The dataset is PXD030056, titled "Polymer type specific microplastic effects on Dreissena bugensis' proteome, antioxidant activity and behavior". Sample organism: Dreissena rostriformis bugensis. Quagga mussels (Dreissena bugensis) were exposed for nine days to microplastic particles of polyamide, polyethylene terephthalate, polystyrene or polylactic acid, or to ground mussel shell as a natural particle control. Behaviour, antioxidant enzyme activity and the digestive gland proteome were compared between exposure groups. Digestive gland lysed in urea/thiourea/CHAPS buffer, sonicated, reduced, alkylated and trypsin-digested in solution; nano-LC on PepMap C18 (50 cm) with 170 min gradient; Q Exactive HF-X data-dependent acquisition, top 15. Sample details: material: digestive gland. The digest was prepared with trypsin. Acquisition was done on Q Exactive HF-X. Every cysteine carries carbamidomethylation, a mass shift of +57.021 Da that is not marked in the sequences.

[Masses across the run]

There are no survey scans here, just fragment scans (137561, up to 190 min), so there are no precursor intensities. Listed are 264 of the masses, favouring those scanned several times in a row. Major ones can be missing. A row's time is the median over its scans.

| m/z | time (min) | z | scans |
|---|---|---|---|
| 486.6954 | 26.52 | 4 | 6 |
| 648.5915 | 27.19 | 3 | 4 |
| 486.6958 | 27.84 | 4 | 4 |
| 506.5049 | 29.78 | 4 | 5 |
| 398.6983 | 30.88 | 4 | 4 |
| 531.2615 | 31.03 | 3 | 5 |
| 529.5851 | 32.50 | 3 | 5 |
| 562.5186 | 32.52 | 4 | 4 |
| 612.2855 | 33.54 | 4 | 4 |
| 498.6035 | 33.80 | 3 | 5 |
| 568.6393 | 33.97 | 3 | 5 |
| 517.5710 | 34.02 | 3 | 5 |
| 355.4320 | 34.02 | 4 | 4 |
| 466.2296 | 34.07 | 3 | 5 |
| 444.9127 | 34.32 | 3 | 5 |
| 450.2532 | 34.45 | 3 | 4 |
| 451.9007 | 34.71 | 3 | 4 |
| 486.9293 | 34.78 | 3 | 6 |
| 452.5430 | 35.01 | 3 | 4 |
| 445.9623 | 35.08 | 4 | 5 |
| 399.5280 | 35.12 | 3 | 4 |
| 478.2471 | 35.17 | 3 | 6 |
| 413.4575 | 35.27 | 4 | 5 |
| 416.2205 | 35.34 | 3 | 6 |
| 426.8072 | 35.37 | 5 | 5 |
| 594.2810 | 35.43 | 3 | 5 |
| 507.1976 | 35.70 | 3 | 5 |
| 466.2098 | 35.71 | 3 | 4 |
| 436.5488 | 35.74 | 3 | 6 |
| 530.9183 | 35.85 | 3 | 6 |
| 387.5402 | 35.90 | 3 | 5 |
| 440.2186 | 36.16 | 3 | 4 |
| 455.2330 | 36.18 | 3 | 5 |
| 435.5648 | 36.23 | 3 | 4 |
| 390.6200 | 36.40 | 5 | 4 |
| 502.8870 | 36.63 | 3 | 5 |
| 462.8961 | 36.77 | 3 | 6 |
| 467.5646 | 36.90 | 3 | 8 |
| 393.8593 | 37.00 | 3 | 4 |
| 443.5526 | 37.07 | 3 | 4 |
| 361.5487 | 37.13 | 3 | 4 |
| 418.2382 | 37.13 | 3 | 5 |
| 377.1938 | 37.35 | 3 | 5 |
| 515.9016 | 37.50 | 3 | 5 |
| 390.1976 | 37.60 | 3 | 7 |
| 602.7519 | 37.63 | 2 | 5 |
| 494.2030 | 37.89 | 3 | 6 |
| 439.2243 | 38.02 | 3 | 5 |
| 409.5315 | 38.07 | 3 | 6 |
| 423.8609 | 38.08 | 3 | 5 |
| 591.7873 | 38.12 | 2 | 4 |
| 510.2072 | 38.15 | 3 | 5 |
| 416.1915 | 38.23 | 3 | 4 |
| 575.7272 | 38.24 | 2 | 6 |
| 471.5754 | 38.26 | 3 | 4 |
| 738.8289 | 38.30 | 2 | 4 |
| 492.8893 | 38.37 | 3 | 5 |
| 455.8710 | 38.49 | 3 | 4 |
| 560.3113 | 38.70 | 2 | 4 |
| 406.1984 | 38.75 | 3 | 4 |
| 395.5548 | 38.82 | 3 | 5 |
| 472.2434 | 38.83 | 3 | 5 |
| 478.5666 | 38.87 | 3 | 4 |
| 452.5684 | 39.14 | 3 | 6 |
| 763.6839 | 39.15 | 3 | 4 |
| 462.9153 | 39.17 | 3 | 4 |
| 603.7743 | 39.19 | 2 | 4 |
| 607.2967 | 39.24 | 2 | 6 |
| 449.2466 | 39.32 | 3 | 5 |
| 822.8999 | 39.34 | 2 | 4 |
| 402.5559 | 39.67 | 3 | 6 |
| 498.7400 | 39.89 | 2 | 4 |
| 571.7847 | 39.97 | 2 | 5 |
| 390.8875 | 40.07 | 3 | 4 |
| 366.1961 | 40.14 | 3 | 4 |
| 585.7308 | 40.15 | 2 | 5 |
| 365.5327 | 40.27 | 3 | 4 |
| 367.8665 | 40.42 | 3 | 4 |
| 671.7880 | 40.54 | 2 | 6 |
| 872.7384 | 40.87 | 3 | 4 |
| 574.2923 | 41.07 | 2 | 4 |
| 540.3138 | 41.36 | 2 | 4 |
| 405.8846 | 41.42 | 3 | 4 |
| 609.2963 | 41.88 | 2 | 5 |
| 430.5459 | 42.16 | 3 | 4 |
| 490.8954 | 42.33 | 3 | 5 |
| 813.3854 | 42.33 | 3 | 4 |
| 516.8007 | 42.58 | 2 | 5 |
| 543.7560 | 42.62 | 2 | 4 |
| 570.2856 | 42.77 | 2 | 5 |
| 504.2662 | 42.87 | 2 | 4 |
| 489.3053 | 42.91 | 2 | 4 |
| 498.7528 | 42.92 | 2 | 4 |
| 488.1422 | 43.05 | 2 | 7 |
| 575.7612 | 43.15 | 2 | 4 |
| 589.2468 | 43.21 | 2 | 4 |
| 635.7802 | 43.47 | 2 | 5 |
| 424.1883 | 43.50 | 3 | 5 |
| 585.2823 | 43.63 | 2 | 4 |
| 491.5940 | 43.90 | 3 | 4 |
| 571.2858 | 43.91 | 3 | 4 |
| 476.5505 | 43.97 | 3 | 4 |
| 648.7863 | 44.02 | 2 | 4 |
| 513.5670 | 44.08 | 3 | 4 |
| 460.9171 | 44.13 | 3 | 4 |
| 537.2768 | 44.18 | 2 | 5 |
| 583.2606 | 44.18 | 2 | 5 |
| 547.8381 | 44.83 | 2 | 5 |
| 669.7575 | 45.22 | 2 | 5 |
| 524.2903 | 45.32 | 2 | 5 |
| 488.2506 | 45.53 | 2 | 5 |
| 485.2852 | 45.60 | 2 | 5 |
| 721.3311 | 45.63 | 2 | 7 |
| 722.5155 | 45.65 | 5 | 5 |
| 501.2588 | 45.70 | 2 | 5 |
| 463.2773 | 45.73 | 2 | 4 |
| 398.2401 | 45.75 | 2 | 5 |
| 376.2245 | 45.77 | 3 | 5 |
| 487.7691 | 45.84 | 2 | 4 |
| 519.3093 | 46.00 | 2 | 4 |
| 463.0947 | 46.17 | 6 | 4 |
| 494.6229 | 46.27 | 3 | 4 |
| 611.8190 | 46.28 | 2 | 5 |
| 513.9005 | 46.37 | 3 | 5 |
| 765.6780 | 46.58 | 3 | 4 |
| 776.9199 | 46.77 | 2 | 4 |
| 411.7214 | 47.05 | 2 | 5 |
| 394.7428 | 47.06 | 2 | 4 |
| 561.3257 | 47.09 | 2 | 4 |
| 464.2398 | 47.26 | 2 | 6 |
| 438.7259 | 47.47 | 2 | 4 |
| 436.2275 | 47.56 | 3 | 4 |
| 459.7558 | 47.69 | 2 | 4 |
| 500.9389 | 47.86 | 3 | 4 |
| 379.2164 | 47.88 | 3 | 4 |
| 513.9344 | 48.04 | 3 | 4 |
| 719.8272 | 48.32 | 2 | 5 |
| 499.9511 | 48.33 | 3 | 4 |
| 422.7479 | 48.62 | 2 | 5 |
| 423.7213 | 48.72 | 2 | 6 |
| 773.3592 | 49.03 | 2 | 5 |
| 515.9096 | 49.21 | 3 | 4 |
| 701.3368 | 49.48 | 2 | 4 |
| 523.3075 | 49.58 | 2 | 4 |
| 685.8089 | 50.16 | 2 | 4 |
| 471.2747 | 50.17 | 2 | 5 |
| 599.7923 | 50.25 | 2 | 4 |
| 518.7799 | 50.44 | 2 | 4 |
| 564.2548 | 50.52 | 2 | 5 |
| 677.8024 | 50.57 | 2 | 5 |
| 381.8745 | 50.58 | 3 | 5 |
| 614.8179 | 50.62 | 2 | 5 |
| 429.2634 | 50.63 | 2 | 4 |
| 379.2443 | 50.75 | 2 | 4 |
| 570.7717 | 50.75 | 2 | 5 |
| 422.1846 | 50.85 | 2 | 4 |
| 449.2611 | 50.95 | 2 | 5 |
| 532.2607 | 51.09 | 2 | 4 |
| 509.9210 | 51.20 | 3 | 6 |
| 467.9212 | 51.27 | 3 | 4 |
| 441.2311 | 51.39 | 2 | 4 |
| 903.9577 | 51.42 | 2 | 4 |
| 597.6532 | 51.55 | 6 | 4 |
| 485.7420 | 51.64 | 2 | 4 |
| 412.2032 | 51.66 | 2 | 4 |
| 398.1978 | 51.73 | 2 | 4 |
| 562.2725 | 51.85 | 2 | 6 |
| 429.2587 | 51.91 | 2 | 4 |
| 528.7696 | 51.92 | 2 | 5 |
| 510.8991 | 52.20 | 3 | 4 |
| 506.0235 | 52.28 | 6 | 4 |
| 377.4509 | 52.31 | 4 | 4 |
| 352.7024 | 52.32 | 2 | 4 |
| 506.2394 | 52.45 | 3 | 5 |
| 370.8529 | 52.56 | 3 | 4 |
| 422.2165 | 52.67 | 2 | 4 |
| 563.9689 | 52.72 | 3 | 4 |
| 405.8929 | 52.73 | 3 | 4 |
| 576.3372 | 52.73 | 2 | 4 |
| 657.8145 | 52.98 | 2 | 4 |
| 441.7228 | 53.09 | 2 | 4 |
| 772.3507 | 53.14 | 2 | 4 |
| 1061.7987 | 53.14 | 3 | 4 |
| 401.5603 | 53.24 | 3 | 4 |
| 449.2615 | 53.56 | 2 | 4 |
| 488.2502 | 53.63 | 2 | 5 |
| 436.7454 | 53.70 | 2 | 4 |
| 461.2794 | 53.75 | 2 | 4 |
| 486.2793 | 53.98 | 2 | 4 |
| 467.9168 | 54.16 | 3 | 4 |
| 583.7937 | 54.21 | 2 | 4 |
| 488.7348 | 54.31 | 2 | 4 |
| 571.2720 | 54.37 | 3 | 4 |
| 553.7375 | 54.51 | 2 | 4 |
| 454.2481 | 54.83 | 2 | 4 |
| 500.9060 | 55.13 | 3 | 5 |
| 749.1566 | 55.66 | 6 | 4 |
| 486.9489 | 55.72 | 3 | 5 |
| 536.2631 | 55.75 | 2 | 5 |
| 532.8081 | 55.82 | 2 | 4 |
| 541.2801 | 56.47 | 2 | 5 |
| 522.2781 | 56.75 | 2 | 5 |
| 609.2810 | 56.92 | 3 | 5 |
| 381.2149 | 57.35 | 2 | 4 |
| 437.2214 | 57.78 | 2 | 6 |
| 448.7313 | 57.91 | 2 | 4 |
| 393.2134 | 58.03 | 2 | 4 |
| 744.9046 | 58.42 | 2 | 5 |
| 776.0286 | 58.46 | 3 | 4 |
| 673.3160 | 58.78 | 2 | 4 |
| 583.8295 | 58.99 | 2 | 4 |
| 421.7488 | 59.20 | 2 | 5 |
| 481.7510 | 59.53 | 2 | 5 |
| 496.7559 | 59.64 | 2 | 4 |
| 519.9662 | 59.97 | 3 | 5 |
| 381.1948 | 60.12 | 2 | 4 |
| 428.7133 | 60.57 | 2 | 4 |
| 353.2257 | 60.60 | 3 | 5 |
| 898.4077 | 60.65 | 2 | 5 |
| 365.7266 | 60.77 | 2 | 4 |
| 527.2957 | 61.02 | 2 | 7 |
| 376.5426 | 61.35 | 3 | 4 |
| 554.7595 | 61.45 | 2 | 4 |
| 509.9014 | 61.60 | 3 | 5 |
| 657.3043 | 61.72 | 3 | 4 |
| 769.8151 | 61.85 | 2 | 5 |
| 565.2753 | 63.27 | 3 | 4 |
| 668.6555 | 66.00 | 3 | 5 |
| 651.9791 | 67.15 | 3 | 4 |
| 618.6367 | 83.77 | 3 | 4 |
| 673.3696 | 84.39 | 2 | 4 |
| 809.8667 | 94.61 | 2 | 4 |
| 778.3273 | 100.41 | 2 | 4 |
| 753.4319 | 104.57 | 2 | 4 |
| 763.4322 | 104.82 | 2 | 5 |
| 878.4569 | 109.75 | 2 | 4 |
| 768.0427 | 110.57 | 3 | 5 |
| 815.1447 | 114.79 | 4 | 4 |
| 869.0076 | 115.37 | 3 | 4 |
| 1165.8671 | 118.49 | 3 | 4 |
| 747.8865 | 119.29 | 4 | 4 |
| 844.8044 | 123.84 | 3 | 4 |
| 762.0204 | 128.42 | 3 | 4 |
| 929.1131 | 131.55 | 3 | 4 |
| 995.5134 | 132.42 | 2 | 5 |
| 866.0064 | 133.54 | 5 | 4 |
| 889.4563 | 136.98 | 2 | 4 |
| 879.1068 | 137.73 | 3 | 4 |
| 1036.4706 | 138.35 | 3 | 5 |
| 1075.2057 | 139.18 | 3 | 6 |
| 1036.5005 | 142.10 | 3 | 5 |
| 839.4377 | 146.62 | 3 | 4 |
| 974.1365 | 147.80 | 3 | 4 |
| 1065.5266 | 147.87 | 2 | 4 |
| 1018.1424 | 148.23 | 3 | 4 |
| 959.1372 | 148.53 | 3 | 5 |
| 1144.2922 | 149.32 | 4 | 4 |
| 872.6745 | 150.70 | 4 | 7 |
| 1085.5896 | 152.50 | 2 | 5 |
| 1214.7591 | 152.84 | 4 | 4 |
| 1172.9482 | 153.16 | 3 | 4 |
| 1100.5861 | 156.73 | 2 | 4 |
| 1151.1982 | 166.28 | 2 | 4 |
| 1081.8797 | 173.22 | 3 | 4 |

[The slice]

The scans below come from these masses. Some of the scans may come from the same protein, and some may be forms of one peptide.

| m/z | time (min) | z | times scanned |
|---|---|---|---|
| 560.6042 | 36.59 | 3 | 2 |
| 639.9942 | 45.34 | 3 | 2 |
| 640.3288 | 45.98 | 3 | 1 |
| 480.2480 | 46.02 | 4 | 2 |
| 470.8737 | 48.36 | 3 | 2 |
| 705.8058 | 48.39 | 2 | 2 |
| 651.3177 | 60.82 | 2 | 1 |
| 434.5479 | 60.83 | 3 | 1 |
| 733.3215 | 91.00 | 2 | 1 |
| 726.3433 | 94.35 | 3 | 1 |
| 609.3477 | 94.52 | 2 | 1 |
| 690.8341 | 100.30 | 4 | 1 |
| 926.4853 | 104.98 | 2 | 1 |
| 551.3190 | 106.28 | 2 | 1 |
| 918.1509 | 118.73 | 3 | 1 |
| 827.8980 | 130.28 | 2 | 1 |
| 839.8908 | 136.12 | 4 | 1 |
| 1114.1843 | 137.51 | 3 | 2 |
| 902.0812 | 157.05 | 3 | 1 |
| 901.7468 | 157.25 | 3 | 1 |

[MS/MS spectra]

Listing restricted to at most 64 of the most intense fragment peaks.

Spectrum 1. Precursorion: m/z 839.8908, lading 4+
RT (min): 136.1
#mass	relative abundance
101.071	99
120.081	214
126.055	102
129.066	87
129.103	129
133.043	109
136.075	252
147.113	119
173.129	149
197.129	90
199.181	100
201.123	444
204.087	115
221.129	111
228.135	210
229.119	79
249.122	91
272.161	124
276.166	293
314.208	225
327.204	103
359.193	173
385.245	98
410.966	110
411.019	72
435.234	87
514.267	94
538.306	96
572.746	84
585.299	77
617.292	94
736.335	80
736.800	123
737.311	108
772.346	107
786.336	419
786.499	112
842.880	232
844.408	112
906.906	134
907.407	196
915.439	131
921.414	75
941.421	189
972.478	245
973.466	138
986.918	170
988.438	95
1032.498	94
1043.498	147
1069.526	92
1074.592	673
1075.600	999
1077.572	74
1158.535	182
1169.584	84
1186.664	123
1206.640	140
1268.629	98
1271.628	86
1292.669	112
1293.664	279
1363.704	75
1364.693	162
Proposed peptide: unidentified

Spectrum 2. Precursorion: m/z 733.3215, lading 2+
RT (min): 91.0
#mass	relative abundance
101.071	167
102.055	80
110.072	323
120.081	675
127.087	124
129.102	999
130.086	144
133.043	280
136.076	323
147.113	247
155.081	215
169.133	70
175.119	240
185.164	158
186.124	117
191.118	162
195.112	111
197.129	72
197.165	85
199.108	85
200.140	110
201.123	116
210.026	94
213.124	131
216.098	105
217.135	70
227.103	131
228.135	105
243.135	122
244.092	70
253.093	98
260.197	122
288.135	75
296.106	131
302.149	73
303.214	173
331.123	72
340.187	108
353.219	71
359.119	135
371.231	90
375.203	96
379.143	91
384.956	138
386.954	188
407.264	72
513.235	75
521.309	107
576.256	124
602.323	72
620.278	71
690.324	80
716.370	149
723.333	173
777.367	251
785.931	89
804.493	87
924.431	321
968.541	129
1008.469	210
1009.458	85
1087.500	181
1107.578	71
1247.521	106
Proposed peptide: AFCYFCNSLQR
Estimated probability: 90%
Competing matches: none found
Identified fragments:
101.07,Imm-Q
120.08,Imm-F
133.04,Imm-C(cam)
136.08,Imm-Y
175.12,y1
191.12,a2
379.14,b3
777.37,y6
924.43,y7
1087.50,y8
1247.52,y9

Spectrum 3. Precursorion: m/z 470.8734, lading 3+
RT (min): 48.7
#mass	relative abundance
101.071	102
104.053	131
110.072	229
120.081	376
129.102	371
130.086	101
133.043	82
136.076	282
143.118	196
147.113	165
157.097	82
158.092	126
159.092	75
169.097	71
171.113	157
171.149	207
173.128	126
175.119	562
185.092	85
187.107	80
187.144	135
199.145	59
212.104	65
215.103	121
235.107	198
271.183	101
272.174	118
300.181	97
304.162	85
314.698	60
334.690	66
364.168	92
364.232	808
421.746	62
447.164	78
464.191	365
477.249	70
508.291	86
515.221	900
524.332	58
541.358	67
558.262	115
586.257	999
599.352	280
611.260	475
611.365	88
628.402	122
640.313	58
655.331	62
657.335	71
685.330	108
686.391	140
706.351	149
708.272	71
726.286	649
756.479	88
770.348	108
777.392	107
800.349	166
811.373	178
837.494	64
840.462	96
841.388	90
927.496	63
Proposed peptide: NREDAVDFCER
Estimated probability: 99%
Competing matches: none found
Identified fragments:
120.08,Imm-F
133.04,Imm-C(cam)
143.12,int(AV-28)
158.09,y1-17
171.11,int(AV)
175.12,y1
187.11,int(VD-28)
215.10,int(VD)
304.16,y2
447.16,y3-17
464.19,y3
515.22,b4
558.26,a5
586.26,b5
611.26,y4
657.34,a6
685.33,b6
708.27,y5-18
726.29,y5
800.35,b7

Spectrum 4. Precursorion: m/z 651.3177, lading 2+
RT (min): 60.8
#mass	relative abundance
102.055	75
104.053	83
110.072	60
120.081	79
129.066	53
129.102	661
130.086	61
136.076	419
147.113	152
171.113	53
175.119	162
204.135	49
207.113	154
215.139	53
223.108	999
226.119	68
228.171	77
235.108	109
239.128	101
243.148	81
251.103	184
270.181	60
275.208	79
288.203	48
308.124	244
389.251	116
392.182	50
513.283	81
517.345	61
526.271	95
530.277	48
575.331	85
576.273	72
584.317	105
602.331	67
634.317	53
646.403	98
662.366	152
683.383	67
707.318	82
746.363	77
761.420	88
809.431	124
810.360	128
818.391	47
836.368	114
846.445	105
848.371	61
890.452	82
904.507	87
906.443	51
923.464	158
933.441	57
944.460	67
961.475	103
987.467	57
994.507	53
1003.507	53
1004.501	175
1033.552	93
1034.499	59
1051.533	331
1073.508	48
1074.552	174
Proposed peptide: SYGANFSWNKK
Estimated probability: 99%
Competing matches: none found
Identified fragments:
120.08,Imm-F
129.07,int(GA)
129.10,y1-18
130.09,y1-17
136.08,Imm-Y
147.11,y1
207.11,int(FS-28)
223.11,a2
235.11,int(FS)
251.10,b2
275.21,y2
308.12,b3
389.25,y3
526.27,y9^2+
575.33,y4
662.37,y5
809.43,y6
906.44,y7-17
994.51,y8
1034.50,y9-17
1051.53,y9

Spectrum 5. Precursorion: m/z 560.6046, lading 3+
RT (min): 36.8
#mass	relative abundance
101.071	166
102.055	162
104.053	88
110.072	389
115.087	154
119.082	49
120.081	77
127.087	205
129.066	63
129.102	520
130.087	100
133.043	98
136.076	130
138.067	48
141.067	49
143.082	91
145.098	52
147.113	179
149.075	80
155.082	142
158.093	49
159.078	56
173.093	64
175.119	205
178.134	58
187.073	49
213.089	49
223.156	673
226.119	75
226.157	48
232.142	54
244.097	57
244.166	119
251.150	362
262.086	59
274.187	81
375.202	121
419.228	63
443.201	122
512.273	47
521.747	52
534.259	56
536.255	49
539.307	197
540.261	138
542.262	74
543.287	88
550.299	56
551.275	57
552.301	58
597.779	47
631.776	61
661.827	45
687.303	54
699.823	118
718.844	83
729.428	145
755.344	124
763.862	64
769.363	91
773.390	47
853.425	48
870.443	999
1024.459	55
Proposed peptide: AATNKDEREDFEVR
Estimated probability: 90%
Competing matches: none found
Identified fragments:
102.06,Imm-E
115.09,a2
120.08,Imm-F
143.08,b2
158.09,y1-17
175.12,y1
226.12,b3-18
274.19,y2
540.26,y8^2+
550.30,y4
597.78,y9^2+
661.83,y10^2+
718.84,y11^2+
769.36,y12^2+

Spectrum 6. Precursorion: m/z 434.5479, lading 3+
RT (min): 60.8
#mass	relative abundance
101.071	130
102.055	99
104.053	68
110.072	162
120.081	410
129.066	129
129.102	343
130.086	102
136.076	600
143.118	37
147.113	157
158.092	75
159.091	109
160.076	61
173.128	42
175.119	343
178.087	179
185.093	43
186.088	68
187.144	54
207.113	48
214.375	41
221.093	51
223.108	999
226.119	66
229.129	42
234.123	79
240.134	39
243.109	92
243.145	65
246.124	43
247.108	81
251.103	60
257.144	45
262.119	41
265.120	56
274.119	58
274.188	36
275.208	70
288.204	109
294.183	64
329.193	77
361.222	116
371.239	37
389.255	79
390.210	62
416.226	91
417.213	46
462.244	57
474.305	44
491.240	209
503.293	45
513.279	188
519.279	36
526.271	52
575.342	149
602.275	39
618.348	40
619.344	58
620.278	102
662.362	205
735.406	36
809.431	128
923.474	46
Same neutral mass as scan 4, at another charge and at about the same time. Recurring here: that scan's b2, y1, y2, y3, y5, y6 and y9^2+.
Proposed peptide: SYGANFSWNKK
Estimated probability: 99%
Competing matches: none found
Identified fragments:
101.07,int(GA-28)
120.08,Imm-F
129.07,int(GA)
129.10,y1-18
130.09,y1-17
136.08,Imm-Y
147.11,y1
158.09,int(AN-28)
159.09,Imm-W
186.09,int(AN)
221.09,int(YG)
223.11,a2
234.12,int(NF-28)
243.11,int(GAN)
243.15,int(NK)
246.12,int(SW-28)
251.10,b2
262.12,int(NF)
274.12,int(SW)
275.21,y2
371.24,y3-18
389.26,y3
462.24,y7^2+
526.27,y9^2+
662.36,y5
809.43,y6
923.47,y7

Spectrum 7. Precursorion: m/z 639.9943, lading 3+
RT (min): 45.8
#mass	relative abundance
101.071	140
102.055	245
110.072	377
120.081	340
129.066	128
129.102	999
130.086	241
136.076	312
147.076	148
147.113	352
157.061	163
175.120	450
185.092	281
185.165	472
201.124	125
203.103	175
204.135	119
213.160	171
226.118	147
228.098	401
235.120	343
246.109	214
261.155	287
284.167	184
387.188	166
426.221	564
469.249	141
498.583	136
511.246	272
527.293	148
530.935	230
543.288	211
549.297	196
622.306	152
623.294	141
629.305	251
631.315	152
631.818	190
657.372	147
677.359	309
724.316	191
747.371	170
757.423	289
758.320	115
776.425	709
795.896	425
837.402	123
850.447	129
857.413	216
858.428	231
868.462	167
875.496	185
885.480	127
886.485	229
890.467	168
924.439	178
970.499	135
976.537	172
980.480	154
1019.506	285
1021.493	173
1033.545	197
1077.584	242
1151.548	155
Proposed peptide: VIDPHEEKIVESHTER
Estimated probability: 90%
Competing matches: none found
Identified fragments:
102.06,Imm-E
110.07,Imm-H
175.12,y1
185.17,a2
213.16,b2
530.94,y13^3+
629.31,y5
747.37,y12^2+
795.90,y13^2+
857.41,y7
970.50,y8

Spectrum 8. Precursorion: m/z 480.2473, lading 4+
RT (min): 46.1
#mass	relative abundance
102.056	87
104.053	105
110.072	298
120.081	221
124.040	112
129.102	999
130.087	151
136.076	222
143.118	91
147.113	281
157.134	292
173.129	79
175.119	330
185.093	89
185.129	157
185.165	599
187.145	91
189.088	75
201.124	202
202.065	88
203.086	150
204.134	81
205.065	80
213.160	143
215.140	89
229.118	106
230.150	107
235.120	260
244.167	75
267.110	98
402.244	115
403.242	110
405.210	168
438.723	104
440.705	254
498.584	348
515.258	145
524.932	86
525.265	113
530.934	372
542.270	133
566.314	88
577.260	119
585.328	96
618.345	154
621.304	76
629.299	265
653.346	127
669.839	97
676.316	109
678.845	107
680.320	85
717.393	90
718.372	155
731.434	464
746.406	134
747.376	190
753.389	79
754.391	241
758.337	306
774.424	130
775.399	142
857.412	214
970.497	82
The same neutral mass as scan 7, in a different charge state and at about the same time. Recurring here: that scan's b2, y1, y5, y7, y8, y12^2+ and y13^3+.
Proposed peptide: VIDPHEEKIVESHTER
Estimated probability: 99%
Competing matches: none found
Identified fragments:
102.06,Imm-E
110.07,Imm-H
175.12,y1
185.17,a2
213.16,b2
405.21,y3
498.58,y12^3+
530.93,y13^3+
542.27,y4
621.30,int(PHEEK)
629.30,y5
669.84,y11-18^2+
678.85,y11^2+
747.38,y12^2+
758.34,y6
857.41,y7
970.50,y8

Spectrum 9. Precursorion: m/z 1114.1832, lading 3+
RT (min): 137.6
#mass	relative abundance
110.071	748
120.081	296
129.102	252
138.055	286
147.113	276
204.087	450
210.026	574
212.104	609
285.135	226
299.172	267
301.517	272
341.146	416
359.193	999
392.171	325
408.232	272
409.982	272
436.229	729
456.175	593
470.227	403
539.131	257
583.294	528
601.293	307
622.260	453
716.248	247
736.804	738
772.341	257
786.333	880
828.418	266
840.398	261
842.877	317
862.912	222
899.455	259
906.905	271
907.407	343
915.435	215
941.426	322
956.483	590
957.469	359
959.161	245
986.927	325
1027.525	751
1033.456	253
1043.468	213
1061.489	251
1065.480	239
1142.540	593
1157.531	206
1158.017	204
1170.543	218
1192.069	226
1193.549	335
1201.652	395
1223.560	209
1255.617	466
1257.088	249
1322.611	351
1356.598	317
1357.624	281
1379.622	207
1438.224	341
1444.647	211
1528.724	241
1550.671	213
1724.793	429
Proposed peptide: NALHFAADYGHCDVIQCLLDAGANINQPDK
Estimated probability: 99%
Competing matches: none found
Identified fragments:
110.07,Imm-H
120.08,Imm-F
129.10,y1-18
147.11,y1
285.14,int(HF)
299.17,b3
341.15,int(QPD)
359.19,y3
408.23,a4
436.23,b4
470.23,y4-17
583.29,b5
601.29,y5
736.80,b13^2+
786.33,b14^2+
828.42,y7
840.40,b8
842.88,b15^2+
899.46,y8
906.91,b16^2+
907.41,b16^2+ isotope
956.48,y9
986.93,b17^2+
1027.53,y10
1043.47,b18^2+
1142.54,y11
1157.53,b20^2+
1255.62,y12
1257.09,b23^2+
1379.62,y25^2+
1444.65,y26-17^2+
1528.72,y14

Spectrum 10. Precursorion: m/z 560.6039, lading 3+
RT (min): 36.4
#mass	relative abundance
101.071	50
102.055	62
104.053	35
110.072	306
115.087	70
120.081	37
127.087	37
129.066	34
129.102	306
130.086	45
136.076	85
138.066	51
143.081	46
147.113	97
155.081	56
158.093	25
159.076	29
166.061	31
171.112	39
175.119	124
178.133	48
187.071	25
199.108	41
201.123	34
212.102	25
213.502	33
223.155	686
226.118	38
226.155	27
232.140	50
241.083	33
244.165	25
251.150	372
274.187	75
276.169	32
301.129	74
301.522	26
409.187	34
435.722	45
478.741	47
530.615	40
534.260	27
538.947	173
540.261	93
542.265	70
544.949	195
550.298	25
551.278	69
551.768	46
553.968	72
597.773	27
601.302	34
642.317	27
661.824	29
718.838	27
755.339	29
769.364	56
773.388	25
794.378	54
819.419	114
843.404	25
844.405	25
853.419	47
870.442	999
Same precursor as scan 5 and at about the same time. The peaks in common include that scan's y1, y2, y4, y8^2+, y9^2+, y10^2+, y11^2+ and y12^2+.
Proposed peptide: AATNKDEREDFEVR
Estimated probability: 90%
Competing matches: none found
Identified fragments:
102.06,Imm-E
115.09,a2
120.08,Imm-F
143.08,b2
158.09,y1-17
175.12,y1
226.12,b3-18
274.19,y2
540.26,y8^2+
550.30,y4
597.77,y9^2+
601.30,b6
661.82,y10^2+
718.84,y11^2+
769.36,y12^2+
794.38,y6

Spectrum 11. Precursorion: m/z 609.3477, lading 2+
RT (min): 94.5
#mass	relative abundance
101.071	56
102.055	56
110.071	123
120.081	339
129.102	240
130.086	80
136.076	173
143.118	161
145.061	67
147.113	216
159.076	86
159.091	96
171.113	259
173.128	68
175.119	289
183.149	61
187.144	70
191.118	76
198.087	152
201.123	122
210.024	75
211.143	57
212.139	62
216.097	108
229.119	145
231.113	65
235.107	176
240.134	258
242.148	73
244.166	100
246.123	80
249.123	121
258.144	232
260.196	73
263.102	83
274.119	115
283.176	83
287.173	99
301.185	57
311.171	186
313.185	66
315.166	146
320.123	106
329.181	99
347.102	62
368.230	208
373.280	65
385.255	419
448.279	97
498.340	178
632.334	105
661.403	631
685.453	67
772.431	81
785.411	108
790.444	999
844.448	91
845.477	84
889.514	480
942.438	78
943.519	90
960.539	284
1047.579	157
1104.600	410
Proposed peptide: IGSAVEYIPLR
Estimated probability: 99%
Competing matches: none found
Identified fragments:
102.06,Imm-E
136.08,Imm-Y
143.12,a2
145.06,int(GS)
159.08,int(SA)
171.11,b2
175.12,y1
183.15,int(IP-28)
198.09,int(GSA-18)
201.12,int(VE-28)
211.14,int(IP)
216.10,int(GSA)
229.12,int(VE)
240.13,b3-18
258.14,b3
301.19,a4
311.17,b4-18
315.17,int(GSAV)
329.18,b4
368.23,y3-17
385.26,y3
498.34,y4
661.40,y5
772.43,y6-18
790.44,y6
889.51,y7
943.52,y8-17
960.54,y8
1047.58,y9
1104.60,y10

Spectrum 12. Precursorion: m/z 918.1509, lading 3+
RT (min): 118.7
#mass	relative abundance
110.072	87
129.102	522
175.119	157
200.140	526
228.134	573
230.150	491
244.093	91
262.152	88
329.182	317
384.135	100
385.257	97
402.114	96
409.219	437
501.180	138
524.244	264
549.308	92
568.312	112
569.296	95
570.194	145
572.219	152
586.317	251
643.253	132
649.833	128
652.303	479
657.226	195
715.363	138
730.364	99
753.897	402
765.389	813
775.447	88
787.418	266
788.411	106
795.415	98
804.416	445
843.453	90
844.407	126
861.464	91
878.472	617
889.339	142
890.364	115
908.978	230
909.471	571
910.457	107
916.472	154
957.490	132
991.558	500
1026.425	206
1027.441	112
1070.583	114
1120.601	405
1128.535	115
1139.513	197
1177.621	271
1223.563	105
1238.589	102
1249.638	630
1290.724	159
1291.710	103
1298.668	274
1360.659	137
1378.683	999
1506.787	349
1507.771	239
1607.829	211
Proposed peptide: NGELENVKELLSKPGIN[+0.9840]VNAELTGGR
Estimated probability: 40%
Competing matches: other 60%
Identified fragments:
175.12,y1
409.22,y8^2+
649.83,y13^2+
861.46,b16^2+
916.47,y9
1298.67,y13

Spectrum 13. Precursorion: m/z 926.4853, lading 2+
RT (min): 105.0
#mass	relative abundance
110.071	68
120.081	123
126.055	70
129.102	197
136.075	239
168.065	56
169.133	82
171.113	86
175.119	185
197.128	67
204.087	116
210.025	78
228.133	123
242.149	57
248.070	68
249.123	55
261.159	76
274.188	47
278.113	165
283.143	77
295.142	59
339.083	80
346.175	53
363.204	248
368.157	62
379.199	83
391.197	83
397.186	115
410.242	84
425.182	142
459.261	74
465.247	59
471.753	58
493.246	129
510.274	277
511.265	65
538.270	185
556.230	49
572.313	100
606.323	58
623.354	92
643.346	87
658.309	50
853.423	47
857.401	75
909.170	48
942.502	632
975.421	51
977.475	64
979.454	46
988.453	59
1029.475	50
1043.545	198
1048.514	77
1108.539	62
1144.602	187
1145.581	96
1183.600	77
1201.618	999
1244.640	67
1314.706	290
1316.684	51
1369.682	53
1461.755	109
Proposed peptide: LGGYFIGTTPNSQELVR
Estimated probability: 99%
Competing matches: none found
Identified fragments:
120.08,Imm-F
136.08,Imm-Y
171.11,b2
175.12,y1
228.13,b3
261.16,int(FI)
274.19,y2
278.11,int(GGY)
363.20,a4
391.20,b4
425.18,int(GGYF)
471.75,y8^2+
510.27,a5
538.27,b5
942.50,y8
1043.55,y9
1144.60,y10
1183.60,y11-18
1201.62,y11
1314.71,y12
1461.76,y13

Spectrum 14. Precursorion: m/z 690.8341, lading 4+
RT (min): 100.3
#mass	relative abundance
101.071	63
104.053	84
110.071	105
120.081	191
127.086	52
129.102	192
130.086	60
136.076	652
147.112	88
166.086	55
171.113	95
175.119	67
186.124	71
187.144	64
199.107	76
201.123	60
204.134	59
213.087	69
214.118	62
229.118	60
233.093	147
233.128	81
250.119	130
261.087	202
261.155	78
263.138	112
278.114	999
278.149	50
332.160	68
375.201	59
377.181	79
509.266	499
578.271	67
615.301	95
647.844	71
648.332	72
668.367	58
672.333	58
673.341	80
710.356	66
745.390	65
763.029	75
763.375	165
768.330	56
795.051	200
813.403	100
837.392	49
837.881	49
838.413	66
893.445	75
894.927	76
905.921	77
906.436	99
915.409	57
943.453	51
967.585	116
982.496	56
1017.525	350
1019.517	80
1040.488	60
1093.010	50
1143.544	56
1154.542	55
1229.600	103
Proposed peptide: YNVPTGFGIHQAMNPDPYRGPWGGK with an M+1 precursor
Estimated probability: 99%
Competing matches: none found
Identified fragments:
101.07,Imm-Q
104.05,Imm-M
110.07,Imm-H
120.08,Imm-F
129.10,y1-18
130.09,y1-17
136.08,Imm-Y
147.11,y1
171.11,int(GI)
186.12,y2-18
199.11,int(PT)
204.13,y2
213.09,int(PD)
214.12,int(NV)
250.12,a2
261.09,b2-17
261.16,y3
278.11,b2
375.20,int(GFGI)
377.18,b3
509.27,y9^2+
615.30,y11^2+
672.33,y12^2+
795.05,y22^3+
837.39,y15^2+
905.92,y16^2+
1017.53,y9
1093.01,y20^2+
1143.54,y21^2+
1229.60,y11

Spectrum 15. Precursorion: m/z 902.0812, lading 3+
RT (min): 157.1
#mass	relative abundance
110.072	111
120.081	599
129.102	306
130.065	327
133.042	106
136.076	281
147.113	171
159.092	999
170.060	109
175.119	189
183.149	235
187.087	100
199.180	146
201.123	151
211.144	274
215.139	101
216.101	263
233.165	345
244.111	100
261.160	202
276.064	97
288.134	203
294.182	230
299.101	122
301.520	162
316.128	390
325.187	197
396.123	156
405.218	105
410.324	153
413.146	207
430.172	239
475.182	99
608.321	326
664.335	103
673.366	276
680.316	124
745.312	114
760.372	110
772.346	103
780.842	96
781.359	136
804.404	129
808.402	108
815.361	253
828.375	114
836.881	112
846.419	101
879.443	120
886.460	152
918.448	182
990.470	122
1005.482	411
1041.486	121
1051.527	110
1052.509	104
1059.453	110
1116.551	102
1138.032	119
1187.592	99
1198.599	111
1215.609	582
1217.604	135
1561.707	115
Proposed peptide: WENPLMGWQSSGDPLSNMHLEFK with an M+1 precursor
Estimated probability: 75%
Competing matches: WENPLMGWQ[+0.9840]SSGDPLSNMHLEFK 25%
A deamidated peptide is hard to tell from a heavier isotope of the unmodified one.
Identified fragments, assuming the first:
110.07,Imm-H
120.08,Imm-F
129.10,y1-18
147.11,y1
159.09,Imm-W
183.15,int(PL-28)
201.12,int(LS)
211.14,int(PL)
288.13,a2
294.18,y2
316.13,b2
325.19,int(NPL)
405.22,y3-18
413.15,b3-17
430.17,b3
608.32,y10^2+
673.37,y5
680.32,int(PLSNMH)
781.36,y14^2+
804.40,y6
828.38,b7
836.88,y15-17^2+
918.45,y7
1005.48,y8
1198.60,y10-17
1215.61,y10
1561.71,y14

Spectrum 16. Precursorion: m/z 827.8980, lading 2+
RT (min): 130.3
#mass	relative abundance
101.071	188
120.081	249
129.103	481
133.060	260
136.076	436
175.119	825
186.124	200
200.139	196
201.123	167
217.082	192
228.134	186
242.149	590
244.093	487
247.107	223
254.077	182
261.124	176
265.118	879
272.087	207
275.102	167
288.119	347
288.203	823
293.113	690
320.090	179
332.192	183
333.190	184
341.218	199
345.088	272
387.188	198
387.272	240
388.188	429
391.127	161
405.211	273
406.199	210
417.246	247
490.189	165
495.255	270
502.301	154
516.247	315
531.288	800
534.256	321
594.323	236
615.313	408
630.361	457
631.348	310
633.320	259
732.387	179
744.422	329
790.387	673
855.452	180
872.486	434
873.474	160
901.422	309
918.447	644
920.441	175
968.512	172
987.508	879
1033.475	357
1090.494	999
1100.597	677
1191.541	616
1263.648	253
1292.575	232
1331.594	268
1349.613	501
Proposed peptide: AGDM[+15.9949]YLDQLEDVIR with an M+1 precursor
Estimated probability: 99%
Competing matches: none found
Identified fragments:
101.07,a2
136.08,Imm-Y
175.12,y1
244.09,b3
288.20,y2
320.09,int(GDM[+15.9949])
387.27,y3
391.13,b4
502.30,y4
631.35,y5
744.42,y6
855.45,y7-17
872.49,y7
987.51,y8
1100.60,y9
1263.65,y10

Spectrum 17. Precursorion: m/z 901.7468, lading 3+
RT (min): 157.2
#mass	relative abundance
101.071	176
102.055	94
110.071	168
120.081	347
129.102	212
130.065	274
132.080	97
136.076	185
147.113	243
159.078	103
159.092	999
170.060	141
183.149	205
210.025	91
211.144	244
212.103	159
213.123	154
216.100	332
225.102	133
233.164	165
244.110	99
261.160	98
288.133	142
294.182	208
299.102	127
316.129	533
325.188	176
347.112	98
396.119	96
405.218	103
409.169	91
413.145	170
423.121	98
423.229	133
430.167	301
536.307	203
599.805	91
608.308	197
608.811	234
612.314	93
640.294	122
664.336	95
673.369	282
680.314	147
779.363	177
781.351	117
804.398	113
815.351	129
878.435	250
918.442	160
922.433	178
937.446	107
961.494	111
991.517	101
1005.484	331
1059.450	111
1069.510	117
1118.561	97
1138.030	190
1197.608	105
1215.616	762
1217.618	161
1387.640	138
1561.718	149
Proposed peptide: WENPLMGWQSSGDPLSNMHLEFK
Estimated probability: 99%
Competing matches: none found
Identified fragments:
101.07,Imm-Q
102.06,Imm-E
110.07,Imm-H
120.08,Imm-F
129.10,y1-18
147.11,y1
159.09,Imm-W
183.15,int(PL-28)
211.14,int(PL)
212.10,int(NP)
288.13,a2
294.18,y2
316.13,b2
325.19,int(NPL)
405.22,y3-18
413.15,b3-17
423.23,y3
430.17,b3
536.31,y4
599.81,y10-17^2+
608.31,y10^2+
608.81,y10^2+ isotope
673.37,y5
680.31,int(PLSNMH)
804.40,y6
918.44,y7
1005.48,y8
1118.56,y9
1197.61,y10-18
1215.62,y10
1387.64,y12
1561.72,y14

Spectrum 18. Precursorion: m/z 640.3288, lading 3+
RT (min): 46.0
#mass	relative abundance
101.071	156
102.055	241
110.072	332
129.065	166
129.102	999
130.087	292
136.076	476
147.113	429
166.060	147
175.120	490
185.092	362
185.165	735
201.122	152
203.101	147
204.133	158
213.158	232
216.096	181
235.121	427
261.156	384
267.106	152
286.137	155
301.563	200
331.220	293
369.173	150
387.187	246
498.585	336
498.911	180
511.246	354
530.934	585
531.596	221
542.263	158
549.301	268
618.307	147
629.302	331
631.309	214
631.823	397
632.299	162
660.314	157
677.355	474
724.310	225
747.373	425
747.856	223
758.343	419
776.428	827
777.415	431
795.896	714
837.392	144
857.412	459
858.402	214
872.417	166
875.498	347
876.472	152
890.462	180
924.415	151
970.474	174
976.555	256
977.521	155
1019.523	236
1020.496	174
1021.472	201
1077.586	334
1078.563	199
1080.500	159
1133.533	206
Proposed peptide: VIDPHEEKIVESHTER with an M+1 precursor
Estimated probability: 99%
Competing matches: none found
Identified fragments:
102.06,Imm-E
110.07,Imm-H
175.12,y1
185.17,a2
213.16,b2
387.19,int(EEK)
530.93,y13^3+
542.26,y4
629.30,y5
747.37,y12^2+
758.34,y6
795.90,y13^2+
857.41,y7
872.42,b15^2+

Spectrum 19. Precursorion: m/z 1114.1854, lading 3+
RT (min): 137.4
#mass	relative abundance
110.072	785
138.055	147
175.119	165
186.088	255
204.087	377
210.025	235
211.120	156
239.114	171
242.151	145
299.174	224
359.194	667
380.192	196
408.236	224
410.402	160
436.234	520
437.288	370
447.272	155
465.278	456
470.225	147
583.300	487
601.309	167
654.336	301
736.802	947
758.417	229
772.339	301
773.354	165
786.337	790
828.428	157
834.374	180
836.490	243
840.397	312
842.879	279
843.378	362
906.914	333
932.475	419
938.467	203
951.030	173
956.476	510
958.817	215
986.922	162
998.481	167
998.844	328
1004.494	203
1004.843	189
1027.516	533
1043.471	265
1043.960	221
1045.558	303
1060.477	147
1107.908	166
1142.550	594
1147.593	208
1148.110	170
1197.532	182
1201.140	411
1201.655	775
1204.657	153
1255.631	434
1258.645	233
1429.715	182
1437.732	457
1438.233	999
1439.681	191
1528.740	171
The same precursor as scan 9 and at about the same time. Shared peaks include scan 9's b18^2+, y3, y7, y9, y10, y11, y12 and y14.
Proposed peptide: NALHFAADYGHCDVIQCLLDAGANINQPDK
Estimated probability: 99%
Competing matches: none found
Identified fragments:
110.07,Imm-H
186.09,b2
242.15,int(IQ)
299.17,b3
359.19,y3
408.24,a4
436.23,b4
470.23,y4-17
583.30,b5
654.34,b6
736.80,b13^2+
786.34,b14^2+
828.43,y7
834.37,b15-17^2+
840.40,b8
842.88,b15^2+
843.38,b15^2+ isotope
906.91,b16^2+
938.47,y9-18
956.48,y9
986.92,b17^2+
1027.52,y10
1043.47,b18^2+
1060.48,b10
1142.55,y11
1197.53,b11
1255.63,y12
1528.74,y14

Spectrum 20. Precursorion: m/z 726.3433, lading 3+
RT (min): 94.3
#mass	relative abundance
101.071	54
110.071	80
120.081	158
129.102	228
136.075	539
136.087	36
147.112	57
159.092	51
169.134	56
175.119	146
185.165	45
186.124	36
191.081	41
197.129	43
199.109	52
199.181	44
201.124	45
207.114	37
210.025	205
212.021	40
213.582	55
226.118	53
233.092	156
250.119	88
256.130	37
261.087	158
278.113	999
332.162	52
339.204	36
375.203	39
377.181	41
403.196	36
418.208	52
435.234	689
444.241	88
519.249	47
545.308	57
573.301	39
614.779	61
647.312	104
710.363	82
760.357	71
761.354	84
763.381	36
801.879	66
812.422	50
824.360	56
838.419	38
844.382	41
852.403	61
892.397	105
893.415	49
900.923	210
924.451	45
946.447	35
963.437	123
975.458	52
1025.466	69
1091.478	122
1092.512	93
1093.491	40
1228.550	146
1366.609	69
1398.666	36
Proposed peptide: YNVPTGFGIHQAMNPDPYR
Estimated probability: 99%
Competing matches: none found
Identified fragments:
101.07,Imm-Q
110.07,Imm-H
120.08,Imm-F
136.08,Imm-Y
169.13,int(VP-28)
175.12,y1
197.13,int(VP)
199.11,int(PT)
250.12,a2
256.13,int(PTG)
261.09,b2-17
278.11,b2
375.20,int(GFGI)
377.18,b3
403.20,int(PTGF)
418.21,y3-17
435.23,y3
573.30,int(PTGFGI)
614.78,y10^2+
647.31,y5
761.35,y6
801.88,y14^2+
852.40,y15^2+
892.40,y7
900.92,y16^2+
963.44,y8
1091.48,y9
1228.55,y10
1398.67,y12

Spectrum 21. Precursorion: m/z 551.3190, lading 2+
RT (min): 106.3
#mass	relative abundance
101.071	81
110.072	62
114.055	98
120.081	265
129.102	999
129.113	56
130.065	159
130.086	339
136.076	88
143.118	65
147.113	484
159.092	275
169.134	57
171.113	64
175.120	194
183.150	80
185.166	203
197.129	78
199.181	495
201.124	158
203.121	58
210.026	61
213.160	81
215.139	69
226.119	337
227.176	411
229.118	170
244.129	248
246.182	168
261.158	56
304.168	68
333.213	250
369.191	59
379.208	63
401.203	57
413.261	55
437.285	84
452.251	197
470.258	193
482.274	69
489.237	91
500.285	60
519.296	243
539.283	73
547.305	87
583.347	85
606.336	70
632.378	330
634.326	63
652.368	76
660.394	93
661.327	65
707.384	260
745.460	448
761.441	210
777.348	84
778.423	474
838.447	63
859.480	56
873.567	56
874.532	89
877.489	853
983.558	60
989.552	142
Proposed peptide: [+42.0106]-ADKLLWSVK
Estimated probability: 99%
Competing matches: none found
Identified fragments:
114.06,b1
129.10,y1-18
130.09,y1-17
147.11,y1
159.09,Imm-W
246.18,y2
333.21,y3
437.29,y7^2+
452.25,b4-18
470.26,b4
500.29,int(LLWS)
519.30,y4
583.35,b5
632.38,y5
745.46,y6
838.45,b7-18
873.57,y7

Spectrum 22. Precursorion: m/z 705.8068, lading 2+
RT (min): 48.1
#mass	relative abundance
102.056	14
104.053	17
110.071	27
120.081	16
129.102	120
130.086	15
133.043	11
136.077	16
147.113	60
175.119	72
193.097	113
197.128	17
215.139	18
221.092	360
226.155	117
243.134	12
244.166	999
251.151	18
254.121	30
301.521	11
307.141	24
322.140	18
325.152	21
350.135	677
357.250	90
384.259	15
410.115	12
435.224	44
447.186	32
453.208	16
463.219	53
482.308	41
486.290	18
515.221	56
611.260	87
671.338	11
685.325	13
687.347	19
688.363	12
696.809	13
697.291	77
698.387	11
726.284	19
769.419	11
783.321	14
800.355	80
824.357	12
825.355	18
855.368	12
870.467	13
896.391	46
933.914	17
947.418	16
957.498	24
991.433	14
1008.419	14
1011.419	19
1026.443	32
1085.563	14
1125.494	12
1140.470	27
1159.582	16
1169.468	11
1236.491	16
Same neutral mass as scan 3, in a different charge state. Shared peaks include that scan's b4, b6, b7, y1, y4 and y5.
Proposed peptide: NREDAVDFCER
Estimated probability: 99%
Competing matches: none found
Identified fragments:
102.06,Imm-E
120.08,Imm-F
133.04,Imm-C(cam)
175.12,y1
254.12,b2-17
515.22,b4
611.26,y4
685.33,b6
697.29,precursor-17^2+
726.28,y5
783.32,b7-17
800.36,b7
825.36,y6
896.39,y7
947.42,b8
1011.42,y8
1140.47,y9
1236.49,b10

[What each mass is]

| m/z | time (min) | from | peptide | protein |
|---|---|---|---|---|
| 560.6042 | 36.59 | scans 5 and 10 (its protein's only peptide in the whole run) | AATNKDEREDFEVR | Transportin-3 (A0A9D4D7K0) (rests on one peptide) |
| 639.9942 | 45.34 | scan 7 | VIDPHEEKIVESHTER | NADH dehydrogenase [ubiquinone] iron-sulfur protein 4, mitochondrial (A0A9D4KIR6) |
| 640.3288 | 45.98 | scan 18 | VIDPHEEKIVESHTER with an M+1 precursor | NADH dehydrogenase [ubiquinone] iron-sulfur protein 4, mitochondrial (A0A9D4KIR6) |
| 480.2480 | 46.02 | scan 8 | VIDPHEEKIVESHTER | NADH dehydrogenase [ubiquinone] iron-sulfur protein 4, mitochondrial (A0A9D4KIR6) |
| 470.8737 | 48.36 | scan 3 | NREDAVDFCER | NADH dehydrogenase [ubiquinone] iron-sulfur protein 4, mitochondrial (A0A9D4KIR6) |
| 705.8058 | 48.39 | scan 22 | NREDAVDFCER | NADH dehydrogenase [ubiquinone] iron-sulfur protein 4, mitochondrial (A0A9D4KIR6) |
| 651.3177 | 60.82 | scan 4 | SYGANFSWNKK | NADH dehydrogenase [ubiquinone] iron-sulfur protein 4, mitochondrial (A0A9D4KIR6) |
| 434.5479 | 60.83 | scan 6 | SYGANFSWNKK | NADH dehydrogenase [ubiquinone] iron-sulfur protein 4, mitochondrial (A0A9D4KIR6) |
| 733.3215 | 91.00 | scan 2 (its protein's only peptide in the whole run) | AFCYFCNSLQR | Zinc finger protein 330 (A0A9D4KAF0) (rests on one peptide) |
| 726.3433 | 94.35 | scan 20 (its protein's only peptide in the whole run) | YNVPTGFGIHQAMNPDPYR | Uncharacterized protein (A0A9D4IDY6) (rests on one peptide) |
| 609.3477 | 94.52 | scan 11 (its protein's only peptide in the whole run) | IGSAVEYIPLR | Delta(24)-sterol reductase (A0A9D4RI21) (rests on one peptide) |
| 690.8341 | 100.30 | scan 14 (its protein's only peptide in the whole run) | YNVPTGFGIHQAMNPDPYRGPWGGK with an M+1 precursor | Uncharacterized protein (A0A9D4IDY6) (rests on one peptide) |
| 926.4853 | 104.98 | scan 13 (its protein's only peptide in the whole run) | LGGYFIGTTPNSQELVR | mRNA cap guanine-N(7) methyltransferase (A0A9D4EA89) (rests on one peptide) |
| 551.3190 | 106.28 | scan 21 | [+42.0106]-ADKLLWSVK | Myotrophin (A0A9D4RXL2) |
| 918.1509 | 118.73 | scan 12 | NGELENVKELLSKPGIN[+0.9840]VNAELTGGR (only a guess) | Myotrophin (A0A9D4RXL2), if the peptide is right |
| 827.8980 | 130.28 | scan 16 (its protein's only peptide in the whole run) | AGDM[+15.9949]YLDQLEDVIR with an M+1 precursor | Uncharacterized protein (A0A9D4IDY6) (rests on one peptide) |
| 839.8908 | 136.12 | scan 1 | not assigned | - |
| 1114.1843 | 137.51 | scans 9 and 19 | NALHFAADYGHCDVIQCLLDAGANINQPDK | Myotrophin (A0A9D4RXL2) |
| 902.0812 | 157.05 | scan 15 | WENPLMGWQSSGDPLSNMHLEFK with an M+1 precursor (uncertain) | NADH dehydrogenase [ubiquinone] iron-sulfur protein 4, mitochondrial (A0A9D4KIR6) |
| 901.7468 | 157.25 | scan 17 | WENPLMGWQSSGDPLSNMHLEFK | NADH dehydrogenase [ubiquinone] iron-sulfur protein 4, mitochondrial (A0A9D4KIR6) |

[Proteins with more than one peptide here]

- Scans 3, 4, 6, 7, 8, 15, 17, 18 and 22: 4 peptides of NADH dehydrogenase [ubiquinone] iron-sulfur protein 4, mitochondrial (DPMN_113720, A0A9D4KIR6, Dreissena polymorpha). These scans cover residues 29-44, 101-134 and 153-163 of its 169 residues.
- Scans 9, 19 and 21: 2 peptides of Myotrophin (DPMN_006282, A0A9D4RXL2, Dreissena polymorpha). These scans cover residues 2-10 and 37-66 of its 119 residues. Scan 12 may belong here too.
- Scans 14, 16 and 20: 3 peptides of Uncharacterized protein (DPMN_170078, A0A9D4IDY6, Dreissena polymorpha). These scans cover residues 11-35 and 219-232 of its 358 residues.